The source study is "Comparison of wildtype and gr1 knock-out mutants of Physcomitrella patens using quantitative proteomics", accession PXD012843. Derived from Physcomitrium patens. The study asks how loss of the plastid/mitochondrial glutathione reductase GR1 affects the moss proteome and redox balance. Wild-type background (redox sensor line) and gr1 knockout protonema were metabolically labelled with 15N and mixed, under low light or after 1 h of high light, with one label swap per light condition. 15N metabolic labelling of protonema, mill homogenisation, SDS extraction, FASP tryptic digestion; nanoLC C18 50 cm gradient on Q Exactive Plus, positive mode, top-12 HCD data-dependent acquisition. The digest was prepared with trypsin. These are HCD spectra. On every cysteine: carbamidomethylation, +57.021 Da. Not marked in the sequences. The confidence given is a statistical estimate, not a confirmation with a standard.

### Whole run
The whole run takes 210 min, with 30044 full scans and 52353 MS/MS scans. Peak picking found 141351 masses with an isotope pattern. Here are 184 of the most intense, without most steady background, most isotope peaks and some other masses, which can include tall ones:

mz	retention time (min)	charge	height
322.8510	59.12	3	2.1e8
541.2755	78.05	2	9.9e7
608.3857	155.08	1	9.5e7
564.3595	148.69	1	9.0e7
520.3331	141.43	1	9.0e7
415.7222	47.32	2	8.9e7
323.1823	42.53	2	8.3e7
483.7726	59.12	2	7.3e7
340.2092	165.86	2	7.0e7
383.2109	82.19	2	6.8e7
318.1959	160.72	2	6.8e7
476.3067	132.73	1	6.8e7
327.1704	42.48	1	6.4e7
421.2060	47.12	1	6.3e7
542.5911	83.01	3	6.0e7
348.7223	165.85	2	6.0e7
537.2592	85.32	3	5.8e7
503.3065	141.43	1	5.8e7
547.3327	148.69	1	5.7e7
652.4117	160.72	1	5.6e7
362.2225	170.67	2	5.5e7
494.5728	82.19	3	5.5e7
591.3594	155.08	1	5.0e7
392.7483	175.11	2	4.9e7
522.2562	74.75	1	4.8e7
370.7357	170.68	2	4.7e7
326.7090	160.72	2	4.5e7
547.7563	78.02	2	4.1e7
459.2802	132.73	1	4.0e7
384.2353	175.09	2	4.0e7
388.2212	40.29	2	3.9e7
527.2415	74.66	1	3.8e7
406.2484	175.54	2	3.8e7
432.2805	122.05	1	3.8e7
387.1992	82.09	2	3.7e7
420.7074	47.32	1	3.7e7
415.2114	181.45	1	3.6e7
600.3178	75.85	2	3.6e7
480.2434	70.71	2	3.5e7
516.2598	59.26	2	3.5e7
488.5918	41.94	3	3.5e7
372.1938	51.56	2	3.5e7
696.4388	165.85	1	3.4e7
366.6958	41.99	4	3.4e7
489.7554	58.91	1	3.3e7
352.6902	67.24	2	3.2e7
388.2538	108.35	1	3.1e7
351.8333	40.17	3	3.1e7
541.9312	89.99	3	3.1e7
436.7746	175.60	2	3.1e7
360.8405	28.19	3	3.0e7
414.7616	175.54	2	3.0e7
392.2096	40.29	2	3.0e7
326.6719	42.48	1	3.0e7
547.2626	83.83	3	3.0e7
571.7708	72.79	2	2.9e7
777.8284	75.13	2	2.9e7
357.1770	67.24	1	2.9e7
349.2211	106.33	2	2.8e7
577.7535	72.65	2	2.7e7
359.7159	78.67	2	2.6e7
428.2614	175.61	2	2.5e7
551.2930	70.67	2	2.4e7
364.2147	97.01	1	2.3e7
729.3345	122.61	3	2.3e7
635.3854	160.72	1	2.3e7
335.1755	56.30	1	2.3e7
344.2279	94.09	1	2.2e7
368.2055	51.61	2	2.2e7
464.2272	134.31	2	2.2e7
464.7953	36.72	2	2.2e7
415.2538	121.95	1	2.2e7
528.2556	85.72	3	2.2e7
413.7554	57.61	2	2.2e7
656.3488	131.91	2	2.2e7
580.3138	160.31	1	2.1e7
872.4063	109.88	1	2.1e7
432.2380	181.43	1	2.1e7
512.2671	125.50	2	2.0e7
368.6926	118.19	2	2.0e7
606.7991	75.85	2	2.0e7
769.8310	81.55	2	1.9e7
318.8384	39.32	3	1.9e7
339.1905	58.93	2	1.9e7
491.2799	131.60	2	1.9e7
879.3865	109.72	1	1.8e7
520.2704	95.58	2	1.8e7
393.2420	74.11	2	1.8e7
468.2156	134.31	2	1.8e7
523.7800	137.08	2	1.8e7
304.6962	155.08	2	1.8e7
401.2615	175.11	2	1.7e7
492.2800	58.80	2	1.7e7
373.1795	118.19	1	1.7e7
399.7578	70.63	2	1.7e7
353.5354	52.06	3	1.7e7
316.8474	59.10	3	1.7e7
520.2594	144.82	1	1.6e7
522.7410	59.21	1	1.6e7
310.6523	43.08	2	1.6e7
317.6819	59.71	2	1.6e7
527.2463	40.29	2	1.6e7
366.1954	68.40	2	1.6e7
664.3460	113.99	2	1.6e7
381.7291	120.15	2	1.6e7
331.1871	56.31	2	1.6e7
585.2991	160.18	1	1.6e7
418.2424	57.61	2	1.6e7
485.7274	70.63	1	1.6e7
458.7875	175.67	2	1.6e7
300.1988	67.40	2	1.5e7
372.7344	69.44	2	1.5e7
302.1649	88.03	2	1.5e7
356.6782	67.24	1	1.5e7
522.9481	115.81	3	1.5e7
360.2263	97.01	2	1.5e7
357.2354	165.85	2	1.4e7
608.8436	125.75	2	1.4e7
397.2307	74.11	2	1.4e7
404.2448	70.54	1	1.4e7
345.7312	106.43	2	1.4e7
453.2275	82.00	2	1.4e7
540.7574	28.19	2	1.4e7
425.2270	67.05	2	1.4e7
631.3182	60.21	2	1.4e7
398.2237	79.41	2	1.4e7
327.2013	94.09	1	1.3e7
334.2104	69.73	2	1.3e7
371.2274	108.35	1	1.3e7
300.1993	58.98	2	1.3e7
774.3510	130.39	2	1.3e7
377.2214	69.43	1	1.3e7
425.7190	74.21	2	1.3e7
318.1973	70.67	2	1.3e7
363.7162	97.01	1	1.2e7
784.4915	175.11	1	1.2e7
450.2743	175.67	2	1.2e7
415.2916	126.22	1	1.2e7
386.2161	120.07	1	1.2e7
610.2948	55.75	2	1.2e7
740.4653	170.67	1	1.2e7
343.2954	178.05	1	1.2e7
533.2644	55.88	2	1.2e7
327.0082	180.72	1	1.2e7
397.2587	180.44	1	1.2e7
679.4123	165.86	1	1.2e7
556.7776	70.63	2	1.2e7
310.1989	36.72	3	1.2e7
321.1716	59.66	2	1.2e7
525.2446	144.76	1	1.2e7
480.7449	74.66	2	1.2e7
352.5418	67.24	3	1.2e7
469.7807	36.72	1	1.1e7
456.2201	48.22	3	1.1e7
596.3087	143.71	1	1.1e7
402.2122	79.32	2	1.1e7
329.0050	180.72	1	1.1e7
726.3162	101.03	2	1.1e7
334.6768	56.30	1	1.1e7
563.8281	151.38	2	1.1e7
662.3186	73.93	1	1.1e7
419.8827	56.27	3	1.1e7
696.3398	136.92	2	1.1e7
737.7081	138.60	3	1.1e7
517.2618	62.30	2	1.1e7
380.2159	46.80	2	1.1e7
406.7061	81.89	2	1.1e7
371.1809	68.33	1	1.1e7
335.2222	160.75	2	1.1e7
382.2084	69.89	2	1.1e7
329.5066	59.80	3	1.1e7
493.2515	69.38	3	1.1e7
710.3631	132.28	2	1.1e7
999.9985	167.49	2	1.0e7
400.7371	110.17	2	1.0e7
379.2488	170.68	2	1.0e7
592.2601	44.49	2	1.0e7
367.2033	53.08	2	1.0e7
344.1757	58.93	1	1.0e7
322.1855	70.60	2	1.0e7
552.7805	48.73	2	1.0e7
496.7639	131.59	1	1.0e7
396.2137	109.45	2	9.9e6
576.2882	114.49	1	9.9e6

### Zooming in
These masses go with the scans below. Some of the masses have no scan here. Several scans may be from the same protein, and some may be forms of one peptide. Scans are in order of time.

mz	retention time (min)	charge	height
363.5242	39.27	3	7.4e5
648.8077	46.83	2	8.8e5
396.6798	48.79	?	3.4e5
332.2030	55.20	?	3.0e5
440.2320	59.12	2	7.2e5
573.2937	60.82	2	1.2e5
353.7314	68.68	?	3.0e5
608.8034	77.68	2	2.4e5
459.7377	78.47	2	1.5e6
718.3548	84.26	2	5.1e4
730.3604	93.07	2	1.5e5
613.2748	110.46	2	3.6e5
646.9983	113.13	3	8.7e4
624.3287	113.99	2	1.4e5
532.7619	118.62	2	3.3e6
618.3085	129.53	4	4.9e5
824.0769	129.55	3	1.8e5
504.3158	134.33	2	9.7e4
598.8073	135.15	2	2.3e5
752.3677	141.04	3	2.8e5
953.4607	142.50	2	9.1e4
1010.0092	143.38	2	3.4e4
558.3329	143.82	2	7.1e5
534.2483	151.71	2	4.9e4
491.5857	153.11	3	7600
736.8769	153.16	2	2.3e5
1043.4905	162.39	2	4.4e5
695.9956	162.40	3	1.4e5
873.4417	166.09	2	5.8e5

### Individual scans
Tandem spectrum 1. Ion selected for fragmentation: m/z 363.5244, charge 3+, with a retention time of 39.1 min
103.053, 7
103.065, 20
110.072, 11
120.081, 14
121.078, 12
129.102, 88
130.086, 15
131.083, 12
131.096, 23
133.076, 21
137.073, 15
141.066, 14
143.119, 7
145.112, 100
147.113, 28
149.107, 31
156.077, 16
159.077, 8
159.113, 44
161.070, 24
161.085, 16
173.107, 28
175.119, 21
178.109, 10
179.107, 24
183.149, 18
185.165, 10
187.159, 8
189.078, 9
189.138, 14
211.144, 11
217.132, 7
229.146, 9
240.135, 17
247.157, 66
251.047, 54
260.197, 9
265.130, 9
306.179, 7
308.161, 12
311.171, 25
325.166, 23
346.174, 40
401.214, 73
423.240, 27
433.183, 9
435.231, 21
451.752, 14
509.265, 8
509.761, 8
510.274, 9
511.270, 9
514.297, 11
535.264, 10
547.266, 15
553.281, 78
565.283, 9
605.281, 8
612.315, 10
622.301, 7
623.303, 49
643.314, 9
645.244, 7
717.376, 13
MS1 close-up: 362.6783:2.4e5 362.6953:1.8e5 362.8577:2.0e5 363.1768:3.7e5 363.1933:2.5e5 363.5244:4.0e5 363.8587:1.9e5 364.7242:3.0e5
Peak annotations: y1+ 147.11, y2+ 260.20, y6+ 717.38, y7++ 423.24, y8++ 451.75, y9++ 509.27, y1-H2O+ 129.10, y1-NH3+ 130.09, a2+ 159.08
ID: ADGKDNDLLK (0.90)
From: Lipoxygenase (LOC112292633, A9U1H4)

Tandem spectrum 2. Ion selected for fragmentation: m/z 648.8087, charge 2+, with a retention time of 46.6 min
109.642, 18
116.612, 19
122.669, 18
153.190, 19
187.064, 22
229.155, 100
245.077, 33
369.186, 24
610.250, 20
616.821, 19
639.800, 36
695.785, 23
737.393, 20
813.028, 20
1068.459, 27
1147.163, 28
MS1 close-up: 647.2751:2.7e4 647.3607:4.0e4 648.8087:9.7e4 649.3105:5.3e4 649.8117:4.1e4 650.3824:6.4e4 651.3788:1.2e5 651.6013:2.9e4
Peak annotations: y2+ 229.16, y6+ 737.39, b2+ 245.08, b9+ 1068.46, precursor-H2O++ 639.80
ID: EDVSEKDQHPL (0.80)
From: Lipoxygenase (LOC112292633, A9U1H4), if the peptide is right

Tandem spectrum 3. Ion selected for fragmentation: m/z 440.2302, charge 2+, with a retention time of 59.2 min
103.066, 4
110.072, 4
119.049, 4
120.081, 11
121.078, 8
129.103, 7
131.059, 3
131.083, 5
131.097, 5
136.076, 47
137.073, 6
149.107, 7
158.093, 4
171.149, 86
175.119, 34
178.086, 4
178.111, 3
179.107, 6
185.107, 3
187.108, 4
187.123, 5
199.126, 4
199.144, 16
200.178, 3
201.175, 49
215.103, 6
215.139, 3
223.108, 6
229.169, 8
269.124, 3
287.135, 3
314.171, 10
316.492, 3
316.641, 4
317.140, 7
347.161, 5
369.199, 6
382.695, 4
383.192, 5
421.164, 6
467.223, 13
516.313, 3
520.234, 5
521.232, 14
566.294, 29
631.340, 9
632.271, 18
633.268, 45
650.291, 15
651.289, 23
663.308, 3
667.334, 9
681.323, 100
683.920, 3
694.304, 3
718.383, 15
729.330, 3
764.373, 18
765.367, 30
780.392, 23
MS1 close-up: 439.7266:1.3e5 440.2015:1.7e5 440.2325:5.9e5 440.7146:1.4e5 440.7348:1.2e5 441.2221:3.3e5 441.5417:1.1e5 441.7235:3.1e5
Peak annotations: y1+ 175.12, y3+ 467.22, y4+ 566.29, y5+ 681.32, y6+ 780.39, b2+ 199.14, b3+ 314.17, y1-NH3+ 158.09, y2-NH3+ 287.14, y5-H2O+ 663.31, a2+ 171.15, internal-VD-CO 187.11, internal-VD 215.10, immonium Y 136.08
ID: VVDVYER (0.90)
From: Suppressor of forked domain-containing protein (LOC112276445, A0A2K1L9B4)

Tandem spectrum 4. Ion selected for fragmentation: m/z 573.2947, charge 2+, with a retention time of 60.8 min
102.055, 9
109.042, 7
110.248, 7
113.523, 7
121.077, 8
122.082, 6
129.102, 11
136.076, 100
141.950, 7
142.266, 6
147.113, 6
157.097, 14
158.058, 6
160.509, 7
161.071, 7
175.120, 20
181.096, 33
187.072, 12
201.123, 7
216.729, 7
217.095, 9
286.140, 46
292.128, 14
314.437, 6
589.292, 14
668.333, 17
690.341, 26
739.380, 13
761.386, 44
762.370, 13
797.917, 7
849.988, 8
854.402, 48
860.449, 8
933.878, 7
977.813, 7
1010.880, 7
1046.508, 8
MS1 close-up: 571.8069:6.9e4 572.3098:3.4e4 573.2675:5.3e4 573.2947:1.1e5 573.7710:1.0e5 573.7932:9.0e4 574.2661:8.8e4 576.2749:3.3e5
Peak annotations: y1+ 175.12, y5+ 589.29, y6+ 690.34, y7+ 761.39, y8+ 860.45, y10+ 1046.51, b2+ 157.10, b3+ 286.14, a2+ 129.10, immonium E 102.06
ID: VGEVATGEVER (0.99)
From: DUF3456 domain-containing protein (LOC112280014, A0A2K1KVF1)

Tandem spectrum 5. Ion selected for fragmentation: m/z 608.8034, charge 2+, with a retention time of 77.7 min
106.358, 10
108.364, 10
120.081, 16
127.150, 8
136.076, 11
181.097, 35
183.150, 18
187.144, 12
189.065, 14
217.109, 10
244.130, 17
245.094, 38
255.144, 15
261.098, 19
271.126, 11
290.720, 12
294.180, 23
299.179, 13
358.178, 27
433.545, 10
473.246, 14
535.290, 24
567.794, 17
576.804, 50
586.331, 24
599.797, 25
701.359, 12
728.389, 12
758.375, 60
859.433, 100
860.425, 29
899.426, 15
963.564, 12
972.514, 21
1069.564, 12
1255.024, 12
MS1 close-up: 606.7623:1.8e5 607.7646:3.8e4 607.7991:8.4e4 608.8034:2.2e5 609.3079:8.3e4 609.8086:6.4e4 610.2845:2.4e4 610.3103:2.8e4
Peak annotations: y4+ 473.25, y5+ 586.33, y6+ 701.36, y7+ 758.38, y8+ 859.43, y9+ 972.51, y10+ 1069.56, y10++ 535.29, b2+ 245.09, b3+ 358.18, y2-NH3+ 255.14, b2-CH4SO+ 181.10, b3-CH4SO+ 294.18, precursor-CH4SO++ 576.80, precursor-H2O++ 599.80
ID: M[Oxidation]PITGDLSNPR (0.99)
From: RmlD-like substrate binding domain-containing protein (LOC112283743, A9TSL2)

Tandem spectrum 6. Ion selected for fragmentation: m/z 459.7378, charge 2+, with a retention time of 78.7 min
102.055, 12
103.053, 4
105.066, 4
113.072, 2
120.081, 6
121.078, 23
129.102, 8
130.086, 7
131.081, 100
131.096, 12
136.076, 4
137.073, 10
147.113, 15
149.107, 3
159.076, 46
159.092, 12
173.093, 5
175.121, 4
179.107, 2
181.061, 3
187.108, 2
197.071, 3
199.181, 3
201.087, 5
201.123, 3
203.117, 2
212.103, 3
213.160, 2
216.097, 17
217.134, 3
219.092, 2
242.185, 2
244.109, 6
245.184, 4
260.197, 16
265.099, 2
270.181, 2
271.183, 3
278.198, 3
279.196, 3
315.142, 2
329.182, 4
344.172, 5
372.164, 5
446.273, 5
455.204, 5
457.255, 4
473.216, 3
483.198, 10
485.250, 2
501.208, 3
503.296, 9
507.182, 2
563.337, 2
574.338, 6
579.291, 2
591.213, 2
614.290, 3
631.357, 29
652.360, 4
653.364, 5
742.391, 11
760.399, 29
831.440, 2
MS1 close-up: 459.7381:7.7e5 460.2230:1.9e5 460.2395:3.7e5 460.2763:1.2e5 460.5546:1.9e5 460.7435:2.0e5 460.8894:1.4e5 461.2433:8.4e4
Peak annotations: y1+ 147.11, y2+ 260.20, y3+ 446.27, y4+ 503.30, y5+ 574.34, y6+ 631.36, y7+ 760.40, y8+ 831.44, b2+ 159.08, y1-H2O+ 129.10, y1-NH3+ 130.09, y2-H2O+ 242.19, y7-H2O+ 742.39, a2+ 131.08, internal-AE-CO 173.09, internal-AE 201.09, internal-GW 244.11, internal-GAGW 372.16, immonium E 102.06, immonium W 159.09
ID: SAEGAGWLK (0.99)
From: Lipoxygenase (LOC112292633, A9U1H4)

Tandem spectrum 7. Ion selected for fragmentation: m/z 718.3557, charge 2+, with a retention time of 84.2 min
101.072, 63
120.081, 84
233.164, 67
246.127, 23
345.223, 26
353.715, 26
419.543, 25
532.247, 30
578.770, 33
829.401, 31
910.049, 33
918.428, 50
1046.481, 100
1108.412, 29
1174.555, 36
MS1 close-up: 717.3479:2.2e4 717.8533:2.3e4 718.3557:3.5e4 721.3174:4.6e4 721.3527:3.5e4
Peak annotations: y3+ 345.22, y9+ 918.43, y11+ 1046.48, y12+ 1174.56, y12-H2O++ 578.77, a2+ 233.16, immonium Q 101.07, immonium F 120.08
ID: FLQGAGTDNADVAR as its M+1 isotope (0.90)
From: non-specific serine/threonine protein kinase (PHOTB1, Q6BCT8)

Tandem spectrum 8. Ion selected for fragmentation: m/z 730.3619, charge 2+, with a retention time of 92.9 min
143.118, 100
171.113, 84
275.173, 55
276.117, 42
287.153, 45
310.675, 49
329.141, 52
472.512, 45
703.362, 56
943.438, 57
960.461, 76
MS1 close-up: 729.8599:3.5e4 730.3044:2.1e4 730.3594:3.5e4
Peak annotations: y3+ 275.17, y7+ 703.36, y9+ 960.46, b2+ 171.11, y9-NH3+ 943.44, a2+ 143.12
ID: AVDNVQEGLEEAGK as its M+1 isotope (0.90)
From: NAD(P)-binding domain-containing protein (LOC112292593, A0A7I4F661)

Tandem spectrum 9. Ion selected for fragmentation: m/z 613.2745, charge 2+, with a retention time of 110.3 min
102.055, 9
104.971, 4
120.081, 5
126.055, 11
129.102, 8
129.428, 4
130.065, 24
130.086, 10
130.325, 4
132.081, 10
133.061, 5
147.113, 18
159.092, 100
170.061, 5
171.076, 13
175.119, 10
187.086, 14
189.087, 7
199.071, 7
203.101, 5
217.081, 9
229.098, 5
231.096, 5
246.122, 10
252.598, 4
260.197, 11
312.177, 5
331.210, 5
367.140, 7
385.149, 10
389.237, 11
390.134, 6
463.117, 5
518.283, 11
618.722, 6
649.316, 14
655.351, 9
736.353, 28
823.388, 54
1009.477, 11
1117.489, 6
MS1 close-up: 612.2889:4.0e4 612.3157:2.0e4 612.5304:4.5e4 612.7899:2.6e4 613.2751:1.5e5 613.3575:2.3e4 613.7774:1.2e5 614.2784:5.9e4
Peak annotations: y1+ 147.11, y2+ 260.20, y3+ 389.24, y4+ 518.28, y5+ 649.32, y6+ 736.35, y7+ 823.39, y8+ 1009.48, b2+ 217.08, y1-H2O+ 129.10, y1-NH3+ 130.09, b2-H2O+ 199.07, b3-H2O+ 385.15, a1+ 102.06, a2+ 189.09, internal-MEE 390.13, immonium W 159.09
ID: ESWSSMEEIK (0.99)
From: Lipoxygenase (LOC112292633, A9U1H4)

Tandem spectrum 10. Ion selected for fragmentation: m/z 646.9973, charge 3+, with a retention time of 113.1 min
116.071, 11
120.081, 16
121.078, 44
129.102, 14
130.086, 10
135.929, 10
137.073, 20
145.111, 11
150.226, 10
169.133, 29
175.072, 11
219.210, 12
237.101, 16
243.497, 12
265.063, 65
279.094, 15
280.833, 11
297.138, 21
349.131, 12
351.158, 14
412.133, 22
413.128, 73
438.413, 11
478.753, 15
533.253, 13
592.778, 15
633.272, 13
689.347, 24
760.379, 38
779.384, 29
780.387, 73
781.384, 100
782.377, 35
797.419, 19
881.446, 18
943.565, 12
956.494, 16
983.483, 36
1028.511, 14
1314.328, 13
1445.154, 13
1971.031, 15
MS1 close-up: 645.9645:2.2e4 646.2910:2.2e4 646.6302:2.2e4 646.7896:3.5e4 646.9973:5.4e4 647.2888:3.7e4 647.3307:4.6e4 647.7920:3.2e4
Peak annotations: y5+ 533.25, y7+ 689.35, y8+ 760.38, y10+ 956.49, y10++ 478.75, b7+ 797.42, b9+ 983.48, y1-H2O+ 129.10, y1-NH3+ 130.09, b7-NH3+ 780.39
ID: RPEDLSVADPVAGVGAEEK (0.90)
From: IAA-alanine resistance protein 1 (LOC112289773, A0A2K1JS15)

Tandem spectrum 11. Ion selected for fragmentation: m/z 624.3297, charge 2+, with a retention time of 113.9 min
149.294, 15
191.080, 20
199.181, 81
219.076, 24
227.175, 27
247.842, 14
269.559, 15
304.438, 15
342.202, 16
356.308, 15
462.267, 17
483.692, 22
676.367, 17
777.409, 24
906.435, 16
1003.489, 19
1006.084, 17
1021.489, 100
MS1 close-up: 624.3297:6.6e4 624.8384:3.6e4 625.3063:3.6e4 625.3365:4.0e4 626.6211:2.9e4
Peak annotations: y4+ 462.27, y6+ 676.37, y7+ 777.41, b2+ 227.18, b3+ 342.20, a2+ 199.18
ID: LIDETVDSLSR (0.99)
From: Succinate dehydrogenase [ubiquinone] flavoprotein subunit, mitochondrial (LOC112278452, A9TP02)

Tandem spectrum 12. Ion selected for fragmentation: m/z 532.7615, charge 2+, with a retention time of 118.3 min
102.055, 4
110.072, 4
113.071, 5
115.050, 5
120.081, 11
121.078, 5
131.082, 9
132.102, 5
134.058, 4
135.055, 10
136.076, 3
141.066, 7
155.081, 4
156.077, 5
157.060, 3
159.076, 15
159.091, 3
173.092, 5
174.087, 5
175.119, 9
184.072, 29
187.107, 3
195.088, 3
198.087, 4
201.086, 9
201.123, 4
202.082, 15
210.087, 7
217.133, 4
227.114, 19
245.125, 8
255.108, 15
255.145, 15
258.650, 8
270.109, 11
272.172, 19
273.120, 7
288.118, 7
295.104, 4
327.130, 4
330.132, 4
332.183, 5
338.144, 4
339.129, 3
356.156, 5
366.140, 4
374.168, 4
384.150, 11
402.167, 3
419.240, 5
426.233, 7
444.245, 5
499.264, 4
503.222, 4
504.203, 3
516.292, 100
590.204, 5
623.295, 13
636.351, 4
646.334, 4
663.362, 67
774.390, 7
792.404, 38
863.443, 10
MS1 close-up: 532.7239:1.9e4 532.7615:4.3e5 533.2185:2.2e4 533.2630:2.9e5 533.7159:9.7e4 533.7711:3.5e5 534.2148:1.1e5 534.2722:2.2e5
Peak annotations: y1+ 175.12, y2+ 272.17, y3+ 419.24, y4+ 516.29, y5+ 663.36, y5++ 332.18, y6+ 792.40, y7+ 863.44, b2+ 115.05, b3+ 202.08, b4+ 273.12, y2-NH3+ 255.15, y4-NH3+ 499.26, y5-NH3+ 646.33, y6-H2O+ 774.39, b3-H2O+ 184.07, b4-H2O+ 255.11, b5-H2O+ 384.15, a3+ 174.09, a4+ 245.13, internal-SA-CO 131.08, internal-SA-H2O 141.07, internal-SA 159.08, internal-AE-CO 173.09, internal-AE 201.09, internal-SAE-H2O 270.11, internal-SAE 288.12, immonium E 102.06, immonium F 120.08
ID: GGSAEFPFPR (0.99)
From: Lipoxygenase (LOC112292633, A9U1H4)

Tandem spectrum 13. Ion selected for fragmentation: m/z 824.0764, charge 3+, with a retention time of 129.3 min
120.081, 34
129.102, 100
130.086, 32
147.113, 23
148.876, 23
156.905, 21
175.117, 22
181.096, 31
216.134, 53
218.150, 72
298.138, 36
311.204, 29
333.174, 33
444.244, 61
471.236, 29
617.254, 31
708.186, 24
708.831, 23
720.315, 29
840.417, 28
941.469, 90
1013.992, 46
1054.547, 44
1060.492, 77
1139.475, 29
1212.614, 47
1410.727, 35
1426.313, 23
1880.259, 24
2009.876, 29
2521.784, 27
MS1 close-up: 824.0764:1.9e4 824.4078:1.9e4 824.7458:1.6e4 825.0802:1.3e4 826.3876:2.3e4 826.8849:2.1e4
Peak annotations: y1+ 147.11, y2+ 218.15, y3+ 333.17, y7+ 840.42, y8+ 941.47, y8++ 471.24, y9+ 1054.55, y11+ 1212.61, y13+ 1410.73, y19++ 1013.99, b2+ 216.13, b4+ 444.24, b10+ 1060.49, b14++ 708.83, y1-H2O+ 129.10, y1-NH3+ 130.09, b3-H2O+ 311.20, internal-PAE 298.14, internal-PAEFGD 617.25, immonium F 120.08
ID: SKLDPAEFGDPTSAITEQHIDAK (0.90)
From: Lipoxygenase (LOC112292633, A9U1H4)

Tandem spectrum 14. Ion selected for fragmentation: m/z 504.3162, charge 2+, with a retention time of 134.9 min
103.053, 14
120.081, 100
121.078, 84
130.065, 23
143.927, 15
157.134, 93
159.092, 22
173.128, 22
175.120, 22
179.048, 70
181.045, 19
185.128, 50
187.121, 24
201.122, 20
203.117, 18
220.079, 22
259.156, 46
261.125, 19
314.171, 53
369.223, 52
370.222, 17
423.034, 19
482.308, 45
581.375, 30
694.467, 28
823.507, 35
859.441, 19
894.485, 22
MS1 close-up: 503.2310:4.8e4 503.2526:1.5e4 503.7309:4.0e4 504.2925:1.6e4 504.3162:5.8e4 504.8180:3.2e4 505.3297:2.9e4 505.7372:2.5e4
Peak annotations: y1+ 175.12, y3+ 369.22, y4+ 482.31, y5+ 581.38, y6+ 694.47, y7+ 823.51, b2+ 185.13, b3+ 314.17, a2+ 157.13
ID: AIELVLPPR (0.95) / ALEVILPPR (0.05)
The fragments do not clearly separate these candidates.
From: Lipoxygenase (LOC112292633, A9U1H4)

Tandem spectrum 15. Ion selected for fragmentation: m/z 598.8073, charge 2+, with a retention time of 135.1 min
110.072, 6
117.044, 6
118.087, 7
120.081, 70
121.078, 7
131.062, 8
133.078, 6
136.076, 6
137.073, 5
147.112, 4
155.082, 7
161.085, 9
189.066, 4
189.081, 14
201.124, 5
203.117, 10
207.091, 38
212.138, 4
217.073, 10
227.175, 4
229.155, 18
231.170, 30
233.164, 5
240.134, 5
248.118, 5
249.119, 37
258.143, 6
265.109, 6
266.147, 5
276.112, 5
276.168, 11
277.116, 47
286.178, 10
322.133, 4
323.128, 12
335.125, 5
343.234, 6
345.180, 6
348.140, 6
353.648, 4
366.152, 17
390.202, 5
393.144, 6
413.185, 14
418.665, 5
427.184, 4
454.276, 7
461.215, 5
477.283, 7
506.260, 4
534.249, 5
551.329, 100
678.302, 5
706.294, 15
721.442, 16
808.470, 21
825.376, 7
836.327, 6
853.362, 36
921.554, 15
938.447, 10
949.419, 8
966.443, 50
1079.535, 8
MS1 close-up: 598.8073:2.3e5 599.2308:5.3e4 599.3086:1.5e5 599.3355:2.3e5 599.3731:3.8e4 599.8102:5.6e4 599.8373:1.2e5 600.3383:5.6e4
Peak annotations: y1+ 118.09, y2+ 231.17, b3+ 366.15, b6+ 706.29, b6++ 353.65, b7+ 853.36, b7++ 427.18, b8+ 966.44, b9+ 1079.54, b3-H2O+ 348.14, b7-NH3+ 836.33, b7-NH3++ 418.67, b8-NH3+ 949.42, a6+ 678.30, a8+ 938.45, internal-EFL 390.20, immonium H 110.07, immonium F 120.08
ID: NNHPNEFLLV (0.98)
From: Lipoxygenase (LOC112292633, A9U1H4)

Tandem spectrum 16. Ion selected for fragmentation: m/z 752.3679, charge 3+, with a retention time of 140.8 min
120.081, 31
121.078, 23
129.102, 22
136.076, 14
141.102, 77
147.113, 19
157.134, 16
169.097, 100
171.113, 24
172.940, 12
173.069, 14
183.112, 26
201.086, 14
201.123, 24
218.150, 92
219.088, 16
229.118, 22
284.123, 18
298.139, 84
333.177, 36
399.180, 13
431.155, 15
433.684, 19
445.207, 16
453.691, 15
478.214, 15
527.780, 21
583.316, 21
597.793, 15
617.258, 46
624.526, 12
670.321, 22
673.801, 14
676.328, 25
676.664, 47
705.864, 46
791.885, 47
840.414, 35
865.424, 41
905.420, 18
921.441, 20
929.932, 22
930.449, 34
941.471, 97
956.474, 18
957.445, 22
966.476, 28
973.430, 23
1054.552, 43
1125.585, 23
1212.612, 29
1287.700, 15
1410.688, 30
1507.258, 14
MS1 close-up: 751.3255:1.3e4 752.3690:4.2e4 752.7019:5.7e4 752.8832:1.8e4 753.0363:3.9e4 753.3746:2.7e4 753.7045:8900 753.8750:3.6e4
Compared with scan 13, the neutral mass is about 215.13 Da lighter. Recurring here: that scan's y1+, y2+, y3+, y7+, y8+, y9+ and y11+. Moved by the same mass: scan 13's b4+ to 229.12 (b2+ here).
Peak annotations: y1+ 147.11, y2+ 218.15, y3+ 333.18, y5+ 583.32, y7+ 840.41, y8+ 941.47, y9+ 1054.55, y9++ 527.78, y10+ 1125.59, y11+ 1212.61, y13++ 705.86, y15++ 791.89, y16++ 865.42, y19+++ 676.33, b2+ 229.12, b17++ 905.42, y1-H2O+ 129.10, y17-NH3++ 921.44, a2+ 201.12, internal-PA-CO 141.10, internal-PA 169.10, internal-AE 201.09, internal-DPA 284.12, internal-PAE 298.14, internal-PAEF 445.21, internal-PAEFGD 617.26, immonium F 120.08, y19+++ M+1 676.66
ID: LDPAEFGDPTSAITEQHIDAK (0.99)
From: Lipoxygenase (LOC112292633, A9U1H4)

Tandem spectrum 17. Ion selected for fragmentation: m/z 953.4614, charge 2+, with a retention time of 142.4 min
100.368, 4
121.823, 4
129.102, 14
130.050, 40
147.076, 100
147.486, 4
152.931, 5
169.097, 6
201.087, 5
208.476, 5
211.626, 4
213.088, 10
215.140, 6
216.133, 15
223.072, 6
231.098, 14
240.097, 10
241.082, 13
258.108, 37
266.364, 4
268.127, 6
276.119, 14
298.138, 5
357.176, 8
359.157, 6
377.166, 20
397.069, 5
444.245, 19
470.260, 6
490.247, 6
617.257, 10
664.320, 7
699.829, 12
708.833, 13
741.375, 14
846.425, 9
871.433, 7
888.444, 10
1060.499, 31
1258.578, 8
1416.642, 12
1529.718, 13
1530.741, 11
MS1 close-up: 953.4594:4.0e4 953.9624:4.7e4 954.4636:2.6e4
Relative to scan 13, the neutral mass is about 564.30 Da lighter. The peaks in common include that scan's b2+, b4+, b10+ and b14++. Moved by the same mass: scan 13's y7+ to 276.12 (y2+ here), y8+ to 377.17 (y3+ here), y9+ to 490.25 (y4+ here), y13+ to 846.43 (y8+ here).
Peak annotations: y1+ 147.08, y2+ 276.12, y3+ 377.17, y4+ 490.25, y8+ 846.43, b2+ 216.13, b4+ 444.25, b7+ 741.38, b8+ 888.44, b10+ 1060.50, b12+ 1258.58, b14+ 1416.64, b14++ 708.83, y1-NH3+ 130.05, y2-H2O+ 258.11, y3-H2O+ 359.16, b14-H2O++ 699.83, internal-PA 169.10, internal-AE 201.09, internal-DP 213.09, internal-IT 215.14, internal-TE 231.10, internal-PAE 298.14, internal-PTSA 357.18, internal-PTSAI 470.26, internal-PAEFGD 617.26
ID: SKLDPAEFGDPTSAITEQ (0.99)
From: Lipoxygenase (LOC112292633, A9U1H4)

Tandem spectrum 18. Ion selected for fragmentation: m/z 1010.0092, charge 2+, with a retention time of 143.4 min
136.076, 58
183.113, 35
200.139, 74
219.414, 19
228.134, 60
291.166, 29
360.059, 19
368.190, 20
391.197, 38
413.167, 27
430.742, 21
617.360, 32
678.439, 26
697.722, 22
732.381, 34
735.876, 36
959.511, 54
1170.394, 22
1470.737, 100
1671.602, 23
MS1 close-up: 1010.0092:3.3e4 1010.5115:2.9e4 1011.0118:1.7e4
Peak annotations: y3+ 291.17, y6+ 617.36, y7+ 732.38, y10+ 959.51, y15+ 1470.74, y15++ 735.88, b2+ 228.13, b3+ 391.20, a2+ 200.14, internal-PGEE 413.17, immonium Y 136.08
ID: NLYSAPGEEVGGIN[Deamidated]NVLGSK (0.85)
From: Lipoxygenase (LOC112292633, A9U1H4)

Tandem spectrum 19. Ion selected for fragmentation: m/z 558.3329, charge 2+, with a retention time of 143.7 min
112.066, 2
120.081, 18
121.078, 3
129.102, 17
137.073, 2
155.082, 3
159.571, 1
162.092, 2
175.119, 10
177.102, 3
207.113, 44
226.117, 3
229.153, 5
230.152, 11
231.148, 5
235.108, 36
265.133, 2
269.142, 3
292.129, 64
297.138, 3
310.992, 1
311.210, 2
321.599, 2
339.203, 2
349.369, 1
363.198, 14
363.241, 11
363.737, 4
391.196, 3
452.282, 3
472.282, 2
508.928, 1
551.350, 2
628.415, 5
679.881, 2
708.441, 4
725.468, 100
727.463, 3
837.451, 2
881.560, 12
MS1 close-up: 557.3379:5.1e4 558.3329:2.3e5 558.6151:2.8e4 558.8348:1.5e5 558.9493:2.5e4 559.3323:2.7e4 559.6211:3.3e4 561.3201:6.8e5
Peak annotations: y1+ 175.12, y6+ 628.42, y7+ 725.47, y7++ 363.24, y9+ 881.56, b2+ 235.11, b3+ 292.13, b4+ 391.20, y7-NH3+ 708.44, a2+ 207.11, internal-PG 155.08, internal-PGA 226.12, internal-PGAI 339.20, immonium F 120.08
ID: SFGVPGAILVR (0.99)
From: Lipoxygenase (LOC112292633, A9U1H4)

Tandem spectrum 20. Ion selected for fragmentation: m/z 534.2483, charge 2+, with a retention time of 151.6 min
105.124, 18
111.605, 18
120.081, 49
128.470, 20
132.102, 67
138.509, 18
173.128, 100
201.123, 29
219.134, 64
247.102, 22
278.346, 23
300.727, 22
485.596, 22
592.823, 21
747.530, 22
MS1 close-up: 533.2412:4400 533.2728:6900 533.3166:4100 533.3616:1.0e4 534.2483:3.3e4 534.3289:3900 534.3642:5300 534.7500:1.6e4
Peak annotations: y1+ 132.10, y2+ 219.13, b2+ 201.12, a2+ 173.13, immonium F 120.08
ID: SIEDQFESI (0.90)
From: NAD(P)-binding domain-containing protein (LOC112292593, A0A7I4F661)

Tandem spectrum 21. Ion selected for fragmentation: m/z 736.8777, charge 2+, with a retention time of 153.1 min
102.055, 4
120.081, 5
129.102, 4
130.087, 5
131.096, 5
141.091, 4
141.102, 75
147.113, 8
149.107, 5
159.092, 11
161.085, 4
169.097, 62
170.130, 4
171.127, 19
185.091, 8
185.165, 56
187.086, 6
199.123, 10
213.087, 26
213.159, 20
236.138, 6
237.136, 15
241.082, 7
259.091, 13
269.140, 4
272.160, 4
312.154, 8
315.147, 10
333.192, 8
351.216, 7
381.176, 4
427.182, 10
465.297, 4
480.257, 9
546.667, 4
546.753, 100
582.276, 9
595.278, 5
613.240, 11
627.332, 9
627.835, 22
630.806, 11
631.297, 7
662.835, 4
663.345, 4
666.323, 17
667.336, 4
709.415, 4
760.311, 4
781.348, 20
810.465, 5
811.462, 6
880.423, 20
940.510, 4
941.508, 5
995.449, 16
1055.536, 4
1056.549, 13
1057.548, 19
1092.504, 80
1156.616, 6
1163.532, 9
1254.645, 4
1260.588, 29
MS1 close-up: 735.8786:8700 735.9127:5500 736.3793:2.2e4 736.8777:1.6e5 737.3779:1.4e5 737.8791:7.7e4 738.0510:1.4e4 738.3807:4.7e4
Peak annotations: y1+ 147.11, y2+ 333.19, y3+ 480.26, y4+ 595.28, y5+ 666.32, y6+ 781.35, y7+ 880.42, y8+ 995.45, y9+ 1092.50, y9++ 546.75, y10+ 1163.53, y10++ 582.28, y11+ 1260.59, y11++ 630.81, b2+ 213.16, y1-H2O+ 129.10, y1-NH3+ 130.09, a2+ 185.17, internal-PA-CO 141.10, internal-PA 169.10, internal-PD-CO 185.09, internal-PD 213.09, internal-PDV 312.15, internal-PAPD 381.18, internal-PDVD 427.18, immonium F 120.08, immonium W 159.09
ID: IVPAPDVDADFWK (0.99)
From: Sugar phosphate transporter domain-containing protein (LOC112281503, A0A2K1KMQ1)

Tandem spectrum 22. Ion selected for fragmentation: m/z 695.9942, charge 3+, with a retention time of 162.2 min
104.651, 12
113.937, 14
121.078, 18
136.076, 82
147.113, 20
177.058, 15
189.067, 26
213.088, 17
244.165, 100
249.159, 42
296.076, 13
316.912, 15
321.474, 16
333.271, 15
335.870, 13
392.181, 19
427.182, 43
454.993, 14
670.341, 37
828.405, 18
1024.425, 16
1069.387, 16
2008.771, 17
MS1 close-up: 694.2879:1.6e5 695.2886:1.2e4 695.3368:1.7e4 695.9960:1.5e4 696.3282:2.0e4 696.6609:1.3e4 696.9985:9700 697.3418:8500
Peak annotations: y1+ 147.11, y2+ 244.17, y6+ 670.34, y8+ 828.41, b3+ 392.18, a2+ 249.16, internal-PD 213.09, internal-PDVD 427.18, immonium Y 136.08
ID: IYDFDVYNDLGTPDVDPK (0.90)
From: Lipoxygenase (LOC112292633, A9U1H4)

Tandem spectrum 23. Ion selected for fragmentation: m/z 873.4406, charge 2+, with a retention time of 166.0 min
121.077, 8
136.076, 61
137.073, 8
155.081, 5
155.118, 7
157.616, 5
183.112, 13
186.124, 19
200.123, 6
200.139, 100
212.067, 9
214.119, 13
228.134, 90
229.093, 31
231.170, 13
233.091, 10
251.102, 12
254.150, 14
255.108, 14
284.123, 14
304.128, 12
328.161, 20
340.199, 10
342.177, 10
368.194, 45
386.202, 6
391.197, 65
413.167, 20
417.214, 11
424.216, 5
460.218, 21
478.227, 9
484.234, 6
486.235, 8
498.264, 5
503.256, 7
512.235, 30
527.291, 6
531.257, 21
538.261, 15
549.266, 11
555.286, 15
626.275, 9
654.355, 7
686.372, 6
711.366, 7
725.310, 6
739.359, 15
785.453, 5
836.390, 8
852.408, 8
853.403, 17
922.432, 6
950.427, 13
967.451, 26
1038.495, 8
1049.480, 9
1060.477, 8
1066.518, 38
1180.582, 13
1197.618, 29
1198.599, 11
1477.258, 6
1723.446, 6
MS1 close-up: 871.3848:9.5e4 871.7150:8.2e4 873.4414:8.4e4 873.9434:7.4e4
Compared with scan 18, the neutral mass is about 273.14 Da lighter. The peaks in common include that scan's b2+ and b3+. Shifted by that mass: scan 18's y10+ to 686.37 (y7+ here), y15+ to 1197.62 (y12+ here).
Peak annotations: y2+ 231.17, y7+ 686.37, y8+ 785.45, y12+ 1197.62, b2+ 228.13, b3+ 391.20, b4+ 478.23, b5+ 549.27, b10+ 1060.48, y12-NH3+ 1180.58, b4-H2O+ 460.22, b5-H2O+ 531.26, a2+ 200.14, internal-PG 155.08, internal-NV-CO 186.12, internal-NV 214.12, internal-NN 229.09, internal-YS-H2O 233.09, internal-YS 251.10, internal-PGE 284.12, internal-NNV 328.16, internal-INN 342.18, internal-PGEE 413.17, internal-PGEEV 512.24, immonium Y 136.08
ID: NLYSAPGEEVGGINNVL (0.90)
From: Lipoxygenase (LOC112292633, A9U1H4)

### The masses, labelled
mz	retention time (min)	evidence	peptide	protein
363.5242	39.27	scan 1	ADGKDNDLLK	Lipoxygenase (A9U1H4)
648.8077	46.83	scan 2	EDVSEKDQHPL (uncertain)	Lipoxygenase (A9U1H4), if the peptide is right
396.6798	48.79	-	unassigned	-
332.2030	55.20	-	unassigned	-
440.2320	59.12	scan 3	VVDVYER	Suppressor of forked domain-containing protein (A0A2K1L9B4)
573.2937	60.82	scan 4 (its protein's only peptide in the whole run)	VGEVATGEVER	DUF3456 domain-containing protein (A0A2K1KVF1) (rests on one peptide)
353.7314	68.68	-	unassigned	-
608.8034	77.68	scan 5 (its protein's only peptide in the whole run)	M[Oxidation]PITGDLSNPR	RmlD-like substrate binding domain-containing protein (A9TSL2) (rests on one peptide)
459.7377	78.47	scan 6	SAEGAGWLK	Lipoxygenase (A9U1H4)
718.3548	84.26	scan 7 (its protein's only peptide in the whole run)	FLQGAGTDNADVAR as its M+1 isotope	PHOTB1 (rests on one peptide)
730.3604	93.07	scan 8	AVDNVQEGLEEAGK as its M+1 isotope	NAD(P)-binding domain-containing protein (A0A7I4F661)
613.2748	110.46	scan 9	ESWSSMEEIK	Lipoxygenase (A9U1H4)
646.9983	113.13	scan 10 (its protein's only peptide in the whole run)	RPEDLSVADPVAGVGAEEK	IAA-alanine resistance protein 1 (A0A2K1JS15) (rests on one peptide)
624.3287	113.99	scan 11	LIDETVDSLSR	Succinate dehydrogenase [ubiquinone] flavoprotein subunit, mitochondrial (A9TP02)
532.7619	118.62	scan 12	GGSAEFPFPR	Lipoxygenase (A9U1H4)
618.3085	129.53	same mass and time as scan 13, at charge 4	SKLDPAEFGDPTSAITEQHIDAK	Lipoxygenase (A9U1H4)
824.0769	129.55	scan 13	SKLDPAEFGDPTSAITEQHIDAK	Lipoxygenase (A9U1H4)
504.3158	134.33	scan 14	AIELVLPPR	Lipoxygenase (A9U1H4)
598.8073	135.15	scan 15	NNHPNEFLLV	Lipoxygenase (A9U1H4)
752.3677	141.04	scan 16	LDPAEFGDPTSAITEQHIDAK	Lipoxygenase (A9U1H4)
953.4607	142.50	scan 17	SKLDPAEFGDPTSAITEQ	Lipoxygenase (A9U1H4)
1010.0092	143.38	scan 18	NLYSAPGEEVGGIN[Deamidated]NVLGSK	Lipoxygenase (A9U1H4)
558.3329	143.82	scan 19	SFGVPGAILVR	Lipoxygenase (A9U1H4)
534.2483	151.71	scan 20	SIEDQFESI	NAD(P)-binding domain-containing protein (A0A7I4F661)
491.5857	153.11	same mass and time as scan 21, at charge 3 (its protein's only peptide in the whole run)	IVPAPDVDADFWK	Sugar phosphate transporter domain-containing protein (A0A2K1KMQ1) (rests on one peptide)
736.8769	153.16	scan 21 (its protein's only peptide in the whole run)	IVPAPDVDADFWK	Sugar phosphate transporter domain-containing protein (A0A2K1KMQ1) (rests on one peptide)
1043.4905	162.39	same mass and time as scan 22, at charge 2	IYDFDVYNDLGTPDVDPK	Lipoxygenase (A9U1H4)
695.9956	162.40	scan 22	IYDFDVYNDLGTPDVDPK	Lipoxygenase (A9U1H4)
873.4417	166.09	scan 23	NLYSAPGEEVGGINNVL	Lipoxygenase (A9U1H4)

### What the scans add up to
- Scans 1, 6, 9, 12, 13, 14, 15, 16, 17, 18, 19, 22 and 23: 13 peptides of Lipoxygenase (LOC112292633, A9U1H4). These scans cover residues 42-50, 162-182, 253-270, 277-286, 348-377, 399-408, 451-473 and 531-539 of its 922 residues. Scan 2 may belong here too.
- Scans 8 and 20: 2 peptides of NAD(P)-binding domain-containing protein (LOC112292593, A0A7I4F661). These scans cover residues 249-262 and 668-676 of its 676 residues.